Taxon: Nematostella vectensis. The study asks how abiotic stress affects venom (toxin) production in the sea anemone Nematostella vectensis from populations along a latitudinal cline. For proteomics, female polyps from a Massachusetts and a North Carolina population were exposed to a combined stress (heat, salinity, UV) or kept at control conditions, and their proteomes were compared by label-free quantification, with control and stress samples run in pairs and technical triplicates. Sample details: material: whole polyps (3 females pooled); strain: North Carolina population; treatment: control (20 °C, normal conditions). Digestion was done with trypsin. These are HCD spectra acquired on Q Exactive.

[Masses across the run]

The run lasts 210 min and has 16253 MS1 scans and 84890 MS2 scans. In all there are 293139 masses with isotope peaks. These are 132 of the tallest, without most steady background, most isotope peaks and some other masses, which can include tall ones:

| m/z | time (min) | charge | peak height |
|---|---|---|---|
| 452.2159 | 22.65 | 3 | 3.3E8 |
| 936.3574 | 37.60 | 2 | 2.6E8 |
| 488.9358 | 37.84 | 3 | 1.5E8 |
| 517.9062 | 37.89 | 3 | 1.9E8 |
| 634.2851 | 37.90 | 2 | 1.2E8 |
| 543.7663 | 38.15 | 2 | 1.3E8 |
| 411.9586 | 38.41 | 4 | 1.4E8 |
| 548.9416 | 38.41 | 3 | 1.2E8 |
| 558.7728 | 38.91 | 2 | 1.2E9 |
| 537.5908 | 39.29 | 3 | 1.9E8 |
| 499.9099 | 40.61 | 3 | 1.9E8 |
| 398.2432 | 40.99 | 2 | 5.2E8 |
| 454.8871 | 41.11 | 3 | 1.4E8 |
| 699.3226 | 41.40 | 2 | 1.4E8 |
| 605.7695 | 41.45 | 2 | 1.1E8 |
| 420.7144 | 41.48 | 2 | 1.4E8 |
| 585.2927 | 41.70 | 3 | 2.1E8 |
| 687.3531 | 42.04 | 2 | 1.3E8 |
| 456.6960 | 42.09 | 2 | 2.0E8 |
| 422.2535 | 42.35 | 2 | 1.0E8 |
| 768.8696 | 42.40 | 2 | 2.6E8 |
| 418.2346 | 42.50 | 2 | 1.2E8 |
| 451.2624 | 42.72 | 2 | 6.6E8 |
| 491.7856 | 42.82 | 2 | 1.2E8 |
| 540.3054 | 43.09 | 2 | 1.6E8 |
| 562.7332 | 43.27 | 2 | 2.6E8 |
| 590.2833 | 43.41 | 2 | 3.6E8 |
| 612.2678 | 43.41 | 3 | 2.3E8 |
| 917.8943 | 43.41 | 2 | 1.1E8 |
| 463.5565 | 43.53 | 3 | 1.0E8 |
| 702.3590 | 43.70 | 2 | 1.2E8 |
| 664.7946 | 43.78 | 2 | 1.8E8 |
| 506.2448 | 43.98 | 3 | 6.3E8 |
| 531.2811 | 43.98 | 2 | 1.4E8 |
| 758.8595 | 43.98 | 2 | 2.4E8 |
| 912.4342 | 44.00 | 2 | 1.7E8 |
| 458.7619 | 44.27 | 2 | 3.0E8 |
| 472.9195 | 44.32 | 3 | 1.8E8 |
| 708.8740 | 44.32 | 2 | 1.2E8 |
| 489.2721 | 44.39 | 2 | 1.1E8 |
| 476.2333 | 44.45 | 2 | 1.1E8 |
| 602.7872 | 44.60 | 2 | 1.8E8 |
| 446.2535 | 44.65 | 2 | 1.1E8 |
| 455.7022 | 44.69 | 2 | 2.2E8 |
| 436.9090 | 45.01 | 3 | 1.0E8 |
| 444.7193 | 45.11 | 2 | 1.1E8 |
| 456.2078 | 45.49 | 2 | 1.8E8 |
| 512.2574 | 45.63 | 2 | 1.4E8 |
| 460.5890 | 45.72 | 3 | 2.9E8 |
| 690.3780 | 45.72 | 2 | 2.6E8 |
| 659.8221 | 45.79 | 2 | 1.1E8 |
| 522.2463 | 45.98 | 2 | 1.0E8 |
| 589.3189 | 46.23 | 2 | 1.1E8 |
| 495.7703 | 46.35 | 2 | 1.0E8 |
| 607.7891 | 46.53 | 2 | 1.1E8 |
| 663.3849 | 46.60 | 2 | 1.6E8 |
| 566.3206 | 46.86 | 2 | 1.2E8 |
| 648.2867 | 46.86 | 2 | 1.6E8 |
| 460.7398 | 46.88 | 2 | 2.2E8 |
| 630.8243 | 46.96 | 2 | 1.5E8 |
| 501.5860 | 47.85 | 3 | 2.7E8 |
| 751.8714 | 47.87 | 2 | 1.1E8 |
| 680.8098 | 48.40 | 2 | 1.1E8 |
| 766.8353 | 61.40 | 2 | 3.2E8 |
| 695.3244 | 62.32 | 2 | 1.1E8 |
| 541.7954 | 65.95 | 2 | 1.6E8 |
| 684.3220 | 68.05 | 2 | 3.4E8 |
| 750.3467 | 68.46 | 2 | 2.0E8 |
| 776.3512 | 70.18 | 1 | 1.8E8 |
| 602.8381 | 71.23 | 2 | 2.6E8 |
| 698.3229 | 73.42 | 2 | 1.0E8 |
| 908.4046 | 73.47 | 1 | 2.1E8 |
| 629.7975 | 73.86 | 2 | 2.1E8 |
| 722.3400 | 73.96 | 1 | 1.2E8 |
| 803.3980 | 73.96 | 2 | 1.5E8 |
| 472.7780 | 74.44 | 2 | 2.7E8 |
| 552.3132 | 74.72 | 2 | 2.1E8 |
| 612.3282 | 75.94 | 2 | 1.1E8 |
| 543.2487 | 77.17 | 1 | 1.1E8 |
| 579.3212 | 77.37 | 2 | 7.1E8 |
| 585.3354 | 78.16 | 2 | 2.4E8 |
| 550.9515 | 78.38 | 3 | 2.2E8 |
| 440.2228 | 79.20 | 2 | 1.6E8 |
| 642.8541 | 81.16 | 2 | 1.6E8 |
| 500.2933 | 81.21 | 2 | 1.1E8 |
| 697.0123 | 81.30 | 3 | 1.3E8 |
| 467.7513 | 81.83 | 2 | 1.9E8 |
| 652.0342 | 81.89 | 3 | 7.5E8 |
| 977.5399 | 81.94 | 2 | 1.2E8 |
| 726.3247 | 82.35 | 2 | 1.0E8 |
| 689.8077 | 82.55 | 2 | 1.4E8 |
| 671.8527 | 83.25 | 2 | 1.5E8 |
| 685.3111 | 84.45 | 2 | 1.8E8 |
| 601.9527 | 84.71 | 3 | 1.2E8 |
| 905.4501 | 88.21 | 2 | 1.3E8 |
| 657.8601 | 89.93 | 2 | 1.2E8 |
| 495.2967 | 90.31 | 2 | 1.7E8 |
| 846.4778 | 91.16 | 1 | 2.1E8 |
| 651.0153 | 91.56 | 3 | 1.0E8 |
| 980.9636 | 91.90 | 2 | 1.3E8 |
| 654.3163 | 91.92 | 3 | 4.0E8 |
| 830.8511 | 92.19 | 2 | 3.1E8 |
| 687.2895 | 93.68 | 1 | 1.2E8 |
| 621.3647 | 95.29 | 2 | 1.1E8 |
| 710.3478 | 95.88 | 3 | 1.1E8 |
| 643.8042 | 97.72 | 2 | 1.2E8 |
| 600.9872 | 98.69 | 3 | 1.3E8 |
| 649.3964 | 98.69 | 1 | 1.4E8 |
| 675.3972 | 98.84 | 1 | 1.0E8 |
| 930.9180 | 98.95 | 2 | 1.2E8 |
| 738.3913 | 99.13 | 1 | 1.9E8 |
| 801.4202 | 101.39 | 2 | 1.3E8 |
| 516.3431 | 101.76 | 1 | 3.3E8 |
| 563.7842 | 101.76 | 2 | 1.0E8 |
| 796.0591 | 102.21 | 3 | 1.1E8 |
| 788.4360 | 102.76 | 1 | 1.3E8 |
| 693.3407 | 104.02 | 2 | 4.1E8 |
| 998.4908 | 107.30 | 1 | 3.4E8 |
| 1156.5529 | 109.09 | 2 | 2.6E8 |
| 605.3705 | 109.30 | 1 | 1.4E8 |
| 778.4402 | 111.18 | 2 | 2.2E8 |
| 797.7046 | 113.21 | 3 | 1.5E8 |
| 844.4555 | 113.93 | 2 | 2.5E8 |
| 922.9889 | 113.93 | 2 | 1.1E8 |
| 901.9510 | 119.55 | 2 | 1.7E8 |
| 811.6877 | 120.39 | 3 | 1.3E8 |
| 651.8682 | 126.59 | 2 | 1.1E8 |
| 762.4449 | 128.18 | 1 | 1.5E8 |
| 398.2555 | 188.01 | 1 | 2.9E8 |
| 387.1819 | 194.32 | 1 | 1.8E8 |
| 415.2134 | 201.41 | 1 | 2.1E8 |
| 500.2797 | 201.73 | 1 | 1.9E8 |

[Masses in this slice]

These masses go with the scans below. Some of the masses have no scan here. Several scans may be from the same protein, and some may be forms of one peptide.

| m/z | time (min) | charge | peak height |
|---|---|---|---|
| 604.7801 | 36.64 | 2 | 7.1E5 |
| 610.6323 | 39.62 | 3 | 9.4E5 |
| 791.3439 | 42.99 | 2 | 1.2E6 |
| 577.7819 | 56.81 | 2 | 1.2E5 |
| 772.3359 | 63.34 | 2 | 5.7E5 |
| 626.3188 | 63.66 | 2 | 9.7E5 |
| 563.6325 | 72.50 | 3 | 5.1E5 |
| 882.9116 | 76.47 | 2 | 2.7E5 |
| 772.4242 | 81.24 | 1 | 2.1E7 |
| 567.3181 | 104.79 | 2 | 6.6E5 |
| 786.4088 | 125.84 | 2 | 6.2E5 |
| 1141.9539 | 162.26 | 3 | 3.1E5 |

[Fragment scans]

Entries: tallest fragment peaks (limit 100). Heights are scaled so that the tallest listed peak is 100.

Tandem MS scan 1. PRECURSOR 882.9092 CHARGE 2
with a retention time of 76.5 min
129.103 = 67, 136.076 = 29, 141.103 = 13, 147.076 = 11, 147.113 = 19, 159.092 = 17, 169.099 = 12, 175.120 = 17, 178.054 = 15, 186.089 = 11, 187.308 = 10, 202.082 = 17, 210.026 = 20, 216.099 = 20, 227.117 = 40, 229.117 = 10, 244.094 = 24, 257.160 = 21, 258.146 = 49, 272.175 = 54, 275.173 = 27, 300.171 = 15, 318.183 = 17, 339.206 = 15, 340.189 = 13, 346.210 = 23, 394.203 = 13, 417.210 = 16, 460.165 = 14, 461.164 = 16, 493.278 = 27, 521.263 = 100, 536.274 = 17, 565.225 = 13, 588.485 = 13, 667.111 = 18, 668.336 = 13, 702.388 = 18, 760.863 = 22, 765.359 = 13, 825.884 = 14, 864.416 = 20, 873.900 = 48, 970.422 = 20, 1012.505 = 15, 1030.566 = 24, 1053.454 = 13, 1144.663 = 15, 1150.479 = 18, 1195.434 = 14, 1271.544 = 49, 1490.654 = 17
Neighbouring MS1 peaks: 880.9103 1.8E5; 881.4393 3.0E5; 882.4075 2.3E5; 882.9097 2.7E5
Peak assignments: 147.113 [y1]; 275.173 [y2]; 346.210 [y3]; 493.278 [y4]; 760.863 [y13^2+]; 244.094 [b2]; 970.422 [b9]; 1271.544 [b11]; 129.103 [y1-H2O]; 257.160 [y2-H2O]; 258.146 [y2-NH3]; 216.099 [a2]; 873.900 [precursor-NH3^2+]; 159.092 [W immonium]
Leading candidate: NEGSPDRVDWDFAQK as its M+1 isotope
Match probability: 90%
Source protein: Kinesin-like protein 6 (NEMVEDRAFT_v1g245960, A7SL10)

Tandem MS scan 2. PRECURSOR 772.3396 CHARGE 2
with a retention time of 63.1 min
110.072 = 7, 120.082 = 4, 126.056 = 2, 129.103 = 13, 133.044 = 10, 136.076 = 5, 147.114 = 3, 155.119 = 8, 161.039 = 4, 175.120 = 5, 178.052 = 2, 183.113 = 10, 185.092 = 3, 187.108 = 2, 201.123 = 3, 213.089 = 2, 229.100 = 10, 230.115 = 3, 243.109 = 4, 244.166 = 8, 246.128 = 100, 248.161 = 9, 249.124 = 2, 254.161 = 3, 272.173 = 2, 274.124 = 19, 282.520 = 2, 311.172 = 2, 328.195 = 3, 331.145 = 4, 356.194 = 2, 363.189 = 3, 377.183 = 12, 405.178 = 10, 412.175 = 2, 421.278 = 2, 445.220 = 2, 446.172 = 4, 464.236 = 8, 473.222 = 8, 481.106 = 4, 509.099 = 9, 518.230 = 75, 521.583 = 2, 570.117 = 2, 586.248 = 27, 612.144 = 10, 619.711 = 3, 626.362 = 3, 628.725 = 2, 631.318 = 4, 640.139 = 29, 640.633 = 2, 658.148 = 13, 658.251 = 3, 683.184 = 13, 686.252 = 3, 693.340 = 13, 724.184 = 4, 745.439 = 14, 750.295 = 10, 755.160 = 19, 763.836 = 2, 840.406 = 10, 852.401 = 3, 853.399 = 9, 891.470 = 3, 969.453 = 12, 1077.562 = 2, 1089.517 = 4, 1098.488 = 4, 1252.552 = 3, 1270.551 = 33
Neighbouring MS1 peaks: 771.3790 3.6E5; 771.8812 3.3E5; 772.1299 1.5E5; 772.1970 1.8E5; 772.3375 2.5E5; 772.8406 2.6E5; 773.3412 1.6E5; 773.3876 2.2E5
Peak assignments: 147.114 [y1]; 248.161 [y2]; 363.189 [y3]; 464.236 [y4]; 693.340 [y6]; 840.406 [y7]; 969.453 [y8]; 1098.488 [y9]; 1270.551 [y11]; 274.124 [b2]; 331.145 [b3]; 446.172 [b4]; 129.103 [y1-H2O]; 1252.552 [y11-H2O]; 686.252 [b6-H2O]; 133.044 [a1]; 246.128 [a2]; 377.183 [int. FTQ]; 120.082 [F immonium]
Leading candidate: C[Carbamidomethyl]LGDEEFTQTDTK
Match probability: 99%
Source protein: Kinesin-like protein 6 (NEMVEDRAFT_v1g245960, A7SL10)

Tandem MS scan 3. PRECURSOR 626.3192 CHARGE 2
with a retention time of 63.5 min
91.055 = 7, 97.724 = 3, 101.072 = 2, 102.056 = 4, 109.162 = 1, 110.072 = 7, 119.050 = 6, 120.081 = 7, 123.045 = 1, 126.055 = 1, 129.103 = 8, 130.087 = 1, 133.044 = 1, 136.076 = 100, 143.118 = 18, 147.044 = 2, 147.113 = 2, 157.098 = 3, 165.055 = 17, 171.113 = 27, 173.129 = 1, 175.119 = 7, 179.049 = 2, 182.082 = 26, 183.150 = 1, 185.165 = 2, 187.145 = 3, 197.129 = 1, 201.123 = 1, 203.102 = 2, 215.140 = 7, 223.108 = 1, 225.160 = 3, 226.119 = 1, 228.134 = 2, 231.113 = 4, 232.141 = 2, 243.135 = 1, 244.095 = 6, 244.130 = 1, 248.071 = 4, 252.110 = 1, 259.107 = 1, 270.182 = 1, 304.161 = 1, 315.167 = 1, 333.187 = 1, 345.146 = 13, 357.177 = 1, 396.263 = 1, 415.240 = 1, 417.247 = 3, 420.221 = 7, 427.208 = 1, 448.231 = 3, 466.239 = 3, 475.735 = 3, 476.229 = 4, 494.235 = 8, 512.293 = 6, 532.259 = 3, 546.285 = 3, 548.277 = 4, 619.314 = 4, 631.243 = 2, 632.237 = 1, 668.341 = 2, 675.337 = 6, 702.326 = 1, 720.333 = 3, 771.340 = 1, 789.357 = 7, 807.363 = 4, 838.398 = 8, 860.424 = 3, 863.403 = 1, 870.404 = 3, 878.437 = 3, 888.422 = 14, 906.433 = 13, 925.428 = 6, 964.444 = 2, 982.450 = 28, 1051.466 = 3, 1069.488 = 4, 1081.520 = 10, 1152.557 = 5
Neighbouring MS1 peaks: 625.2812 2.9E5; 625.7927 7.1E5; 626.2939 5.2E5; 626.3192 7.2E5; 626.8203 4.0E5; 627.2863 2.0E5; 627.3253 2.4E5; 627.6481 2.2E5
Peak assignments: 175.119 [y1]; 304.161 [y2]; 417.247 [y3]; 546.285 [y4]; 675.337 [y5]; 838.398 [y6]; 925.428 [y7]; 982.450 [y8]; 1081.520 [y9]; 1152.557 [y10]; 171.113 [b2]; 270.182 [b3]; 964.444 [y8-H2O]; 532.259 [y9-H2O^2+]; 143.118 [a2]; 129.103 [int. VG-CO]; 157.098 [int. VG]; 215.140 [int. EI-CO]; 226.119 [int. VGS-H2O]; 228.134 [int. AVG]; 243.135 [int. EI]; 244.130 [int. VGS]; 315.167 [int. AVGS]; 102.056 [E immonium]; 136.076 [Y immonium]
Leading candidate: VAVGSYEEIER
Match probability: 99%
Source protein: Kinesin-like protein 6 (NEMVEDRAFT_v1g245960, A7SL10)

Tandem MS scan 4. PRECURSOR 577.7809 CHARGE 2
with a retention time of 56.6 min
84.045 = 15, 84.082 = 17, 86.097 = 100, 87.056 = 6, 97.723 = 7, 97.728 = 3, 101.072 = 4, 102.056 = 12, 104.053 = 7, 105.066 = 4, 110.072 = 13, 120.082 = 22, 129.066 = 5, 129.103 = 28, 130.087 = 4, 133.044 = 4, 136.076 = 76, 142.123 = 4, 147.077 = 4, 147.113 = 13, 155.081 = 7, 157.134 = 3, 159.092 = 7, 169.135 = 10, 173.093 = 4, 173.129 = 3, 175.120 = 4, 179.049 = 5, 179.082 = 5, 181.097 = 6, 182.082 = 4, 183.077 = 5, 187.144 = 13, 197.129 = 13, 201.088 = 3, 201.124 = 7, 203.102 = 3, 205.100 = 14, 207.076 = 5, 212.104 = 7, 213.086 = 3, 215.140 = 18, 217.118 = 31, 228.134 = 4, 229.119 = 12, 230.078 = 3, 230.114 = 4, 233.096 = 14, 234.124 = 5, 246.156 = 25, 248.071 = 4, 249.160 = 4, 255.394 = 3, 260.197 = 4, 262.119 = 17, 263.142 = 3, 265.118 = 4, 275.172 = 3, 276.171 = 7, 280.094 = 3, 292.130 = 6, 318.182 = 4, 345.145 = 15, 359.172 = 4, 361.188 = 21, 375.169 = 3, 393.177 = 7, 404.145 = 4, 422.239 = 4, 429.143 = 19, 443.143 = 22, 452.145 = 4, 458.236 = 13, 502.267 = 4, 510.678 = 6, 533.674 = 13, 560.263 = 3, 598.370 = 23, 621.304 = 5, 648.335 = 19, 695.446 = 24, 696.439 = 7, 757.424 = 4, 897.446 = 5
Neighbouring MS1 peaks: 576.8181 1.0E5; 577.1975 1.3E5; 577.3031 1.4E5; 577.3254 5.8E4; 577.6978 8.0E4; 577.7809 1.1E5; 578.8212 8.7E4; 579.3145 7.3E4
Peak assignments: 175.120 [y1]; 246.156 [y2]; 361.188 [y3]; 458.236 [y4]; 621.304 [y5]; 897.446 [y7]; 404.145 [b3-NH3]; 101.072 [a1]; 230.114 [a2]; 393.177 [a3]; 84.045 [E-H2O immonium]; 86.097 [L/I immonium]; 102.056 [E immonium]; 136.076 [Y immonium]
Leading candidate: QEYLYPDAR
Match probability: 99%
Source protein: Calcium uniporter protein (NEMVEDRAFT_v1g227549, A7SWC7)

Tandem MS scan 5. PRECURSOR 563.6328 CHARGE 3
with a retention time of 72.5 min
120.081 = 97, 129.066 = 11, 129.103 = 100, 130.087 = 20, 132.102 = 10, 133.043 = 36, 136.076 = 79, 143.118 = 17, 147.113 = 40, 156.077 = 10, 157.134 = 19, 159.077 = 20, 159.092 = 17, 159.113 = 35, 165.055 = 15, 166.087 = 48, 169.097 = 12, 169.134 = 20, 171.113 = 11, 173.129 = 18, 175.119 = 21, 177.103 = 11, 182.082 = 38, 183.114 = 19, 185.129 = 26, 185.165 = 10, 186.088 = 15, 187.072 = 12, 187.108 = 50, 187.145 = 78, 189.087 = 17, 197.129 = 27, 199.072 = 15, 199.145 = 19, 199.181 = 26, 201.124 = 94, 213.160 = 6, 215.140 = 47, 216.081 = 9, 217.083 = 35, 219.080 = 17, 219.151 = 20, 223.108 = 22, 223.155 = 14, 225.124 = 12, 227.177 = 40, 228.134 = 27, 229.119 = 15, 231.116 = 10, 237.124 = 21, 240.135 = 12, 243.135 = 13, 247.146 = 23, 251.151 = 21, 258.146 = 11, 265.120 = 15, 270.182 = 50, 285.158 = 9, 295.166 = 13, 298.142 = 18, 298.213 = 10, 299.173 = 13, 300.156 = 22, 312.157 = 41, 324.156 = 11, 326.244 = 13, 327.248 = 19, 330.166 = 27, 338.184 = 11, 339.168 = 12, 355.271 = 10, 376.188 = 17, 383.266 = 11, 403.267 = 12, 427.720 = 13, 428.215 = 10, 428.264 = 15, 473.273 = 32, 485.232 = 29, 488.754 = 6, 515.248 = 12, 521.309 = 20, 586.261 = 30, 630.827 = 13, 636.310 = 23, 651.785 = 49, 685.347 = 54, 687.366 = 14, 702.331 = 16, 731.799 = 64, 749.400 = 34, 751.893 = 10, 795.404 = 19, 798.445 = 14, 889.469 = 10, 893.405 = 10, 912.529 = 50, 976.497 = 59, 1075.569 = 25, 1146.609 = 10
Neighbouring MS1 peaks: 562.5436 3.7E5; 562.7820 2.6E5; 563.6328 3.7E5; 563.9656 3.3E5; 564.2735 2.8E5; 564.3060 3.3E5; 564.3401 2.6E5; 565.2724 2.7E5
Peak assignments: 147.113 [y1]; 403.267 [y3]; 889.469 [y7]; 976.497 [y8]; 488.754 [y8^2+]; 1075.569 [y9]; 1146.609 [y10]; 630.827 [y11^2+]; 687.366 [y12^2+]; 751.893 [y13^2+]; 795.404 [y14^2+]; 187.108 [b2]; 129.103 [y1-H2O]; 130.087 [y1-NH3]; 258.146 [y2-NH3]; 169.097 [b2-H2O]; 298.142 [b3-H2O]; 159.113 [a2]
Leading candidate: VSEINAVSEELDKQK
Match probability: 90%
Source protein: Kinesin-like protein 6 (NEMVEDRAFT_v1g245960, A7SL10)

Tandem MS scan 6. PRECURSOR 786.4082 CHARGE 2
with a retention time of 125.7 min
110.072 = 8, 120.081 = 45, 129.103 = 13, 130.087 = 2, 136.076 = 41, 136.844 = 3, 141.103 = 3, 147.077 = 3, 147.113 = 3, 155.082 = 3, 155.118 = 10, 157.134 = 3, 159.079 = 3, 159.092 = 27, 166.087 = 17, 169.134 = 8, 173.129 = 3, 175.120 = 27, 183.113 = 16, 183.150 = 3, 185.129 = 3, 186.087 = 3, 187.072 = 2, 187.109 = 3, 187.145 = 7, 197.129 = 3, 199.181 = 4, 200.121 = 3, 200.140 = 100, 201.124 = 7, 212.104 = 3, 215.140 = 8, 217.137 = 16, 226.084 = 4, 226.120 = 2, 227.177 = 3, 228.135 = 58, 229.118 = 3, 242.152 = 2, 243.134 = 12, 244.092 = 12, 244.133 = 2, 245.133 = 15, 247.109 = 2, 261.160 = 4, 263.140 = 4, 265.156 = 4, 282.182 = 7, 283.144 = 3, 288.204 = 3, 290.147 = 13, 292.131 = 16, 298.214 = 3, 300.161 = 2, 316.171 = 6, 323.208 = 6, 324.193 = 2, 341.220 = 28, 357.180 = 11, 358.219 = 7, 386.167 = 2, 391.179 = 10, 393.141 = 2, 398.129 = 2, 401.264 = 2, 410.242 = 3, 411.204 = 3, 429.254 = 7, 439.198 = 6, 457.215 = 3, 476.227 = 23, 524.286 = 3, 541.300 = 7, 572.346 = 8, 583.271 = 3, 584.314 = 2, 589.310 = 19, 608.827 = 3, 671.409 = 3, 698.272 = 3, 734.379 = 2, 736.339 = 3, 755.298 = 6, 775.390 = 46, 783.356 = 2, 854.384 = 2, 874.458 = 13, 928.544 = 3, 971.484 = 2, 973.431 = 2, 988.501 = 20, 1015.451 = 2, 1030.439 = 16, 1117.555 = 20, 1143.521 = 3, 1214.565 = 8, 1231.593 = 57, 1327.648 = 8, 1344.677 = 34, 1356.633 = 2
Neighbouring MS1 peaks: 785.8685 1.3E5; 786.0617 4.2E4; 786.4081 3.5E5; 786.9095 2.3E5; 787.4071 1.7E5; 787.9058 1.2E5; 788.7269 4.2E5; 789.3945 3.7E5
Peak assignments: 175.120 [y1]; 290.147 [y2]; 476.227 [y3]; 589.310 [y4]; 775.390 [y5]; 874.458 [y6]; 988.501 [y7]; 1117.555 [y8]; 1231.593 [y9]; 1344.677 [y10]; 228.135 [b2]; 341.220 [b3]; 584.314 [b5]; 971.484 [y7-NH3]; 1214.565 [y9-NH3]; 1327.648 [y10-NH3]; 323.208 [b3-H2O]; 324.193 [b3-NH3]; 200.140 [a2]; 199.181 [int. LL-CO]; 226.084 [int. NE-H2O]; 227.177 [int. LL]; 244.092 [int. NE]; 357.180 [int. LNE]; 159.092 [W immonium]
Leading candidate: NLLNENVWLWDR
Match probability: 99%
Source protein: Kinesin-like protein 6 (NEMVEDRAFT_v1g245960, A7SL10)

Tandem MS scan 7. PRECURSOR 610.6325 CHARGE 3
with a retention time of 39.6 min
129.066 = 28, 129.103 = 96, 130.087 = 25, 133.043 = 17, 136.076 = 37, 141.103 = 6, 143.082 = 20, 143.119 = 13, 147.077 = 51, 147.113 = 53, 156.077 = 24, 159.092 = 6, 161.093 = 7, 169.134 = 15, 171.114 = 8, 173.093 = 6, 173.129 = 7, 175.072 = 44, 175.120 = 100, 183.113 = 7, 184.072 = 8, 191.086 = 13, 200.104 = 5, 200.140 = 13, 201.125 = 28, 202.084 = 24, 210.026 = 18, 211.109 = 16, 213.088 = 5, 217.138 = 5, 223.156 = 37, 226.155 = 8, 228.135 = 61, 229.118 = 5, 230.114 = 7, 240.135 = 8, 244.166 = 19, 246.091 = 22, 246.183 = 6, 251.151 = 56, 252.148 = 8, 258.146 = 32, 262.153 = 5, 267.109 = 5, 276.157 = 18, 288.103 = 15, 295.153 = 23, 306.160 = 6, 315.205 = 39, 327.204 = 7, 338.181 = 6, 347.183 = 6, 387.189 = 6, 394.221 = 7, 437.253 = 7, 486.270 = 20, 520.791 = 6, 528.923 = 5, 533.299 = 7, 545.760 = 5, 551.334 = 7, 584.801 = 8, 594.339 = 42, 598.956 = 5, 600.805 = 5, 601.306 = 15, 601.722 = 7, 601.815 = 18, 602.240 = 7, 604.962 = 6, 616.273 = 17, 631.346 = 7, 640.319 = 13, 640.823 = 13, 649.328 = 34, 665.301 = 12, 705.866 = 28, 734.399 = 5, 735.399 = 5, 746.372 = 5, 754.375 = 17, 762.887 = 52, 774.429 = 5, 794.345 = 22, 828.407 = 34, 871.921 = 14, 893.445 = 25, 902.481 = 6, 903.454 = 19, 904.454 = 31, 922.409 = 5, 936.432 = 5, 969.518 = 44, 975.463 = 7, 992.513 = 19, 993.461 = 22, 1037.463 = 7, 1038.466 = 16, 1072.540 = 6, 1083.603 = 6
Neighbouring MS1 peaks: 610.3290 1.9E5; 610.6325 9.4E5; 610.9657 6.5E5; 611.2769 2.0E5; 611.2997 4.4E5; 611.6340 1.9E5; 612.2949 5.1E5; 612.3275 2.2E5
Peak assignments: 147.113 [y1]; 276.157 [y2]; 533.299 [y4]; 774.429 [y6]; 902.481 [y7]; 584.801 [y9^2+]; 649.328 [y10^2+]; 705.866 [y11^2+]; 762.887 [y12^2+]; 828.407 [y13^2+]; 871.921 [y14^2+]; 175.072 [b2]; 129.103 [y1-H2O]; 130.087 [y1-NH3]; 258.146 [y2-H2O]; 387.189 [y3-H2O]; 640.319 [y10-H2O^2+]; 754.375 [y12-NH3^2+]; 288.103 [b3-H2O]; 147.077 [a2]; 604.962 [precursor-NH3^3+]; 640.823 [y10-H2O^2+ isotope]
Leading candidate: SSMNIEEHQLQKEEK
Match probability: 99%
Source protein: Calcium uniporter protein (NEMVEDRAFT_v1g227549, A7SWC7)

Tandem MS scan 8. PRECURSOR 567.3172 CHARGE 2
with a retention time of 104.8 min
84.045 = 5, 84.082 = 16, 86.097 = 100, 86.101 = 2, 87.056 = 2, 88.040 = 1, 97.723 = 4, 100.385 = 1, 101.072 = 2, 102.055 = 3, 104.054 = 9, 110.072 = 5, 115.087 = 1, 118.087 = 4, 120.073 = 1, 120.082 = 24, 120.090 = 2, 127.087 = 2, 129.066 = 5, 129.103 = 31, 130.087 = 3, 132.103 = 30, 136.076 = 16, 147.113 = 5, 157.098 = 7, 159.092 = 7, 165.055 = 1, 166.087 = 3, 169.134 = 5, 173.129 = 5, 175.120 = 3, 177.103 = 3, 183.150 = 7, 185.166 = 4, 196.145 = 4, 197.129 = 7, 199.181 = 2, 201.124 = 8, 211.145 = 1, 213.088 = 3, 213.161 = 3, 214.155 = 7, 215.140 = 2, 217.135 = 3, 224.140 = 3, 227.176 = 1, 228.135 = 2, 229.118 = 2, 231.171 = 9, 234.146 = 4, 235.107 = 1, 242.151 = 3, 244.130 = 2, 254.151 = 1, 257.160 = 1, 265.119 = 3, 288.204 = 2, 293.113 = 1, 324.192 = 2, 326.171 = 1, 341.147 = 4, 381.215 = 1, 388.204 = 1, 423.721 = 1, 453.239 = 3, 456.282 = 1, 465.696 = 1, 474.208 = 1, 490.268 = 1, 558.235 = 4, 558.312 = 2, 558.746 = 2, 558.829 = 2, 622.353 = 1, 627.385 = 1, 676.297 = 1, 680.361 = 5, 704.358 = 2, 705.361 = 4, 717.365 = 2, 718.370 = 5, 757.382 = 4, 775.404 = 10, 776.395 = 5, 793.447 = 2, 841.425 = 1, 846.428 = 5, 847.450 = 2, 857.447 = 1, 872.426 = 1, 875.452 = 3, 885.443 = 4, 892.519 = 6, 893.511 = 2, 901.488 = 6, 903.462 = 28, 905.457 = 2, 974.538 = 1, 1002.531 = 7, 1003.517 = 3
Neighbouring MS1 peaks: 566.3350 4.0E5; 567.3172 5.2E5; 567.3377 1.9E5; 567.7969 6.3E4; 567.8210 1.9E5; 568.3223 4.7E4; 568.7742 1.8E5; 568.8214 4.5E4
Peak assignments: 132.103 [y1]; 231.171 [y2]; 490.268 [b4]; 775.404 [b7]; 388.204 [b7^2+]; 423.721 [b8^2+]; 903.462 [b9]; 1002.531 [b10]; 213.161 [y2-H2O]; 211.145 [b2-NH3]; 757.382 [b7-H2O]; 885.443 [b9-H2O]; 974.538 [a10]; 558.312 [precursor-H2O^2+]; 101.072 [int. GA-CO]; 129.066 [int. GA]; 129.103 [int. GV-CO]; 157.098 [int. GV]; 201.124 [int. DL-CO]; 228.135 [int. AGV]; 229.118 [int. DL]; 242.151 [int. LGA]; 84.082 [K-NH3 immonium]; 86.097 [L/I immonium]; 88.040 [D immonium]; 120.082 [F immonium]
Leading candidate: KVFDDLGAGVL
Match probability: 99%
Source protein: Kinesin-like protein 6 (NEMVEDRAFT_v1g245960, A7SL10)

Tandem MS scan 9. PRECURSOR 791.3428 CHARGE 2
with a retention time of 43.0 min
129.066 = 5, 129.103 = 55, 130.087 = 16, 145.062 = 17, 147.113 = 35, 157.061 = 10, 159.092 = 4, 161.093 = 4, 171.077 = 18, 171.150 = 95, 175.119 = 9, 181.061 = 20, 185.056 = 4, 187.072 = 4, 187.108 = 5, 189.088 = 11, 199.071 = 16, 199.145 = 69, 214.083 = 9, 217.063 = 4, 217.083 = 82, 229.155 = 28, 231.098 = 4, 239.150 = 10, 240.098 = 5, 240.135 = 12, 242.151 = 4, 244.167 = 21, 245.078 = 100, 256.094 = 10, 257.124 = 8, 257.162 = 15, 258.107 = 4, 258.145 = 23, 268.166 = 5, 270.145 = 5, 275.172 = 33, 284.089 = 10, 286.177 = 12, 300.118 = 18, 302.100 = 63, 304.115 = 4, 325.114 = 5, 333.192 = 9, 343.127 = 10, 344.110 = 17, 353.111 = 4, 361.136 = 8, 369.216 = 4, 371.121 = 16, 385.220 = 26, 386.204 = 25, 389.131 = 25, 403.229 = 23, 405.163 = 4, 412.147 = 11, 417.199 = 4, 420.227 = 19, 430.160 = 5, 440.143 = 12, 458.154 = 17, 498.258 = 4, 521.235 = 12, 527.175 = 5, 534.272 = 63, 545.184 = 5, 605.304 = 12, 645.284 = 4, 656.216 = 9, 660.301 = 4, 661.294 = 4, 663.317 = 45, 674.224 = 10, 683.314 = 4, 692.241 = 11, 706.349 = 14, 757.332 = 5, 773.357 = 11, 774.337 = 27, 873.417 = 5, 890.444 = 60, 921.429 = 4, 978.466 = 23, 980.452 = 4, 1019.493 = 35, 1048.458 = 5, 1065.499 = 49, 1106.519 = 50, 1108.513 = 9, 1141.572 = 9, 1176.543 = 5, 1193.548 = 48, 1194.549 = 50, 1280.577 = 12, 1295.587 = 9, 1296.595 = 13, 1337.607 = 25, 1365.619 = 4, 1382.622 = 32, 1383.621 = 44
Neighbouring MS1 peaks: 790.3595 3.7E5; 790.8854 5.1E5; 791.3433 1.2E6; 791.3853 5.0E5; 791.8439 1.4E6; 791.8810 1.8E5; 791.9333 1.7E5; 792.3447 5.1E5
Peak assignments: 147.113 [y1]; 275.172 [y2]; 403.229 [y3]; 534.272 [y4]; 663.317 [y5]; 890.444 [y7]; 1019.493 [y8]; 1106.519 [y9]; 1193.548 [y10]; 1280.577 [y11]; 1337.607 [y12]; 245.078 [b2]; 302.100 [b3]; 389.131 [b4]; 692.241 [b7]; 129.103 [y1-H2O]; 130.087 [y1-NH3]; 257.162 [y2-H2O]; 258.145 [y2-NH3]; 385.220 [y3-H2O]; 386.204 [y3-NH3]; 773.357 [y6-H2O]; 873.417 [y7-NH3]; 660.301 [y12-H2O^2+]; 284.089 [b3-H2O]; 371.121 [b4-H2O]; 458.154 [b5-H2O]; 545.184 [b6-H2O]; 674.224 [b7-H2O]; 217.083 [a2]; 361.136 [a4]; 145.062 [int. GS]; 187.072 [int. EG]; 240.098 [int. QE-H2O]; 257.124 [int. QQ]; 258.107 [int. QE]; 304.115 [int. SSE]; 1194.549 [y10 isotope]
Leading candidate: DEGSSSEVQEMQQK
Match probability: 99%
Source protein: Kinesin-like protein 6 (NEMVEDRAFT_v1g245960, A7SL10)

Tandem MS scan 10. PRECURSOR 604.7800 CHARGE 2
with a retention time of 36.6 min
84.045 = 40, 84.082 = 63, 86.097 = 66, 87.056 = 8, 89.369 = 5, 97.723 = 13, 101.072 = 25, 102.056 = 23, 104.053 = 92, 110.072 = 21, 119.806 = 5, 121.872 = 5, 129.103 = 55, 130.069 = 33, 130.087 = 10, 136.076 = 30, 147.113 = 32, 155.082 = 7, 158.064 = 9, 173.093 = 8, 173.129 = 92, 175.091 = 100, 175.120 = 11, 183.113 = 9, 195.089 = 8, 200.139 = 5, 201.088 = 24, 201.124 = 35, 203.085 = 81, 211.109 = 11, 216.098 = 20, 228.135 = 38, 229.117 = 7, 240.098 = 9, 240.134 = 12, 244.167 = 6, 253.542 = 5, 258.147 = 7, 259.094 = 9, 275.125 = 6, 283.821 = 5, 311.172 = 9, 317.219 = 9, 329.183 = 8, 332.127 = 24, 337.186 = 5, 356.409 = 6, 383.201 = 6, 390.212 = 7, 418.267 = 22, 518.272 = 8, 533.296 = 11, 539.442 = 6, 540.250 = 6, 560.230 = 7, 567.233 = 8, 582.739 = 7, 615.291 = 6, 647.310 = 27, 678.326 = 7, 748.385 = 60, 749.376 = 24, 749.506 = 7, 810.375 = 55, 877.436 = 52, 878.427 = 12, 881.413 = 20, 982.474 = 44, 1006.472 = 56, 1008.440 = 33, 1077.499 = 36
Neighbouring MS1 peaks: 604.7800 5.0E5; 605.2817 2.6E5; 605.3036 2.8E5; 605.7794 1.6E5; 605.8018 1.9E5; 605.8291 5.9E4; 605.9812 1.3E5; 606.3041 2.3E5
Peak assignments: 147.113 [y1]; 317.219 [y3]; 418.267 [y4]; 533.296 [y5]; 748.385 [y7]; 877.436 [y8]; 1006.472 [y9]; 1077.499 [y10]; 203.085 [b2]; 332.127 [b3]; 129.103 [y1-H2O]; 130.087 [y1-NH3]; 258.147 [y5-H2O^2+]; 175.091 [a2]; 173.093 [int. AE-CO]; 201.088 [int. AE]; 216.098 [int. SQ]; 259.094 [int. EE]; 84.045 [E-H2O immonium]; 84.082 [K-NH3 immonium]; 86.097 [L/I immonium]; 101.072 [Q immonium]; 102.056 [E immonium]; 104.053 [M immonium]
Leading candidate: MAEESQDTGIK
Match probability: 99%
Source protein: t-SNARE coiled-coil homology domain-containing protein (NEMVEDRAFT_v1g229104, A7S070)

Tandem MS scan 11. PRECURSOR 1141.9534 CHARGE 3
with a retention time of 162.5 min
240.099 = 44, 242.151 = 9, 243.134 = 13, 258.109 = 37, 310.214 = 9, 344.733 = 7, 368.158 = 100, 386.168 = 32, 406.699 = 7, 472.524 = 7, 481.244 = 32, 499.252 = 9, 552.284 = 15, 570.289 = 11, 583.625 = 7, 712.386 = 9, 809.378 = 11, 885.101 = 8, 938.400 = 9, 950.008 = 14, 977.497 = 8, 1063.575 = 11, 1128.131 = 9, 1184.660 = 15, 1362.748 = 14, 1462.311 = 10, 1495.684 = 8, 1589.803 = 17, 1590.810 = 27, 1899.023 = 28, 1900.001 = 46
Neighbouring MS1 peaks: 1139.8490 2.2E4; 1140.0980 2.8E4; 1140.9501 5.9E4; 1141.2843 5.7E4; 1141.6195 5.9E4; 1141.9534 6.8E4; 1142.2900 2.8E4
Peak assignments: 1589.803 [y14]; 1899.023 [y17]; 950.008 [y17^2+]; 258.109 [b2]; 386.168 [b3]; 499.252 [b4]; 570.289 [b5]; 240.099 [b2-H2O]; 368.158 [b3-H2O]; 481.244 [b4-H2O]; 552.284 [b5-H2O]; 809.378 [b7-H2O]; 242.151 [int. QL]; 243.134 [int. LE]; 310.214 [int. PLV]; 1590.810 [y14 isotope]
Leading candidate: EQQLAQEQVLELLPLVSEINAVSEELDKQK as its M+3 isotope
Match probability: 50%
Source protein: Kinesin-like protein 6 (NEMVEDRAFT_v1g245960, A7SL10), if the peptide is right

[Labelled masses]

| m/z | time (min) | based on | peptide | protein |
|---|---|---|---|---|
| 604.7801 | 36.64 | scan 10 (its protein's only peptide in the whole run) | MAEESQDTGIK | t-SNARE coiled-coil homology domain-containing protein (A7S070) (rests on one peptide) |
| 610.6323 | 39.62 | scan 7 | SSMNIEEHQLQKEEK | Calcium uniporter protein (A7SWC7) |
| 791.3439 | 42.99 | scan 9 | DEGSSSEVQEMQQK | Kinesin-like protein 6 (A7SL10) |
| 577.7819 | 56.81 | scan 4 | QEYLYPDAR | Calcium uniporter protein (A7SWC7) |
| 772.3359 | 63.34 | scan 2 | C[Carbamidomethyl]LGDEEFTQTDTK | Kinesin-like protein 6 (A7SL10) |
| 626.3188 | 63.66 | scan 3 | VAVGSYEEIER | Kinesin-like protein 6 (A7SL10) |
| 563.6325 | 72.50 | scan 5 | VSEINAVSEELDKQK | Kinesin-like protein 6 (A7SL10) |
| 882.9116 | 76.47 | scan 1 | NEGSPDRVDWDFAQK as its M+1 isotope | Kinesin-like protein 6 (A7SL10) |
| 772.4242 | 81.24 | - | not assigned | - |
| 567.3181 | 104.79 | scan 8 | KVFDDLGAGVL | Kinesin-like protein 6 (A7SL10) |
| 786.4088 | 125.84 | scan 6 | NLLNENVWLWDR | Kinesin-like protein 6 (A7SL10) |
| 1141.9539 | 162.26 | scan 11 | EQQLAQEQVLELLPLVSEINAVSEELDKQK as its M+3 isotope (uncertain) | Kinesin-like protein 6 (A7SL10), if the peptide is right |

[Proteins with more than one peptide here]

- Scans 1, 2, 3, 5, 6, 8 and 9: 7 peptides of Kinesin-like protein 6 (NEMVEDRAFT_v1g245960, A7SL10). These scans cover residues 82-92, 194-204, 435-448, 560-574, 608-622, 649-660 and 791-803 of its 983 residues. Scan 11 may belong here too.
- Scans 4 and 7: 2 peptides of Calcium uniporter protein (NEMVEDRAFT_v1g227549, A7SWC7). These scans cover residues 162-176 and 261-269 of its 327 residues.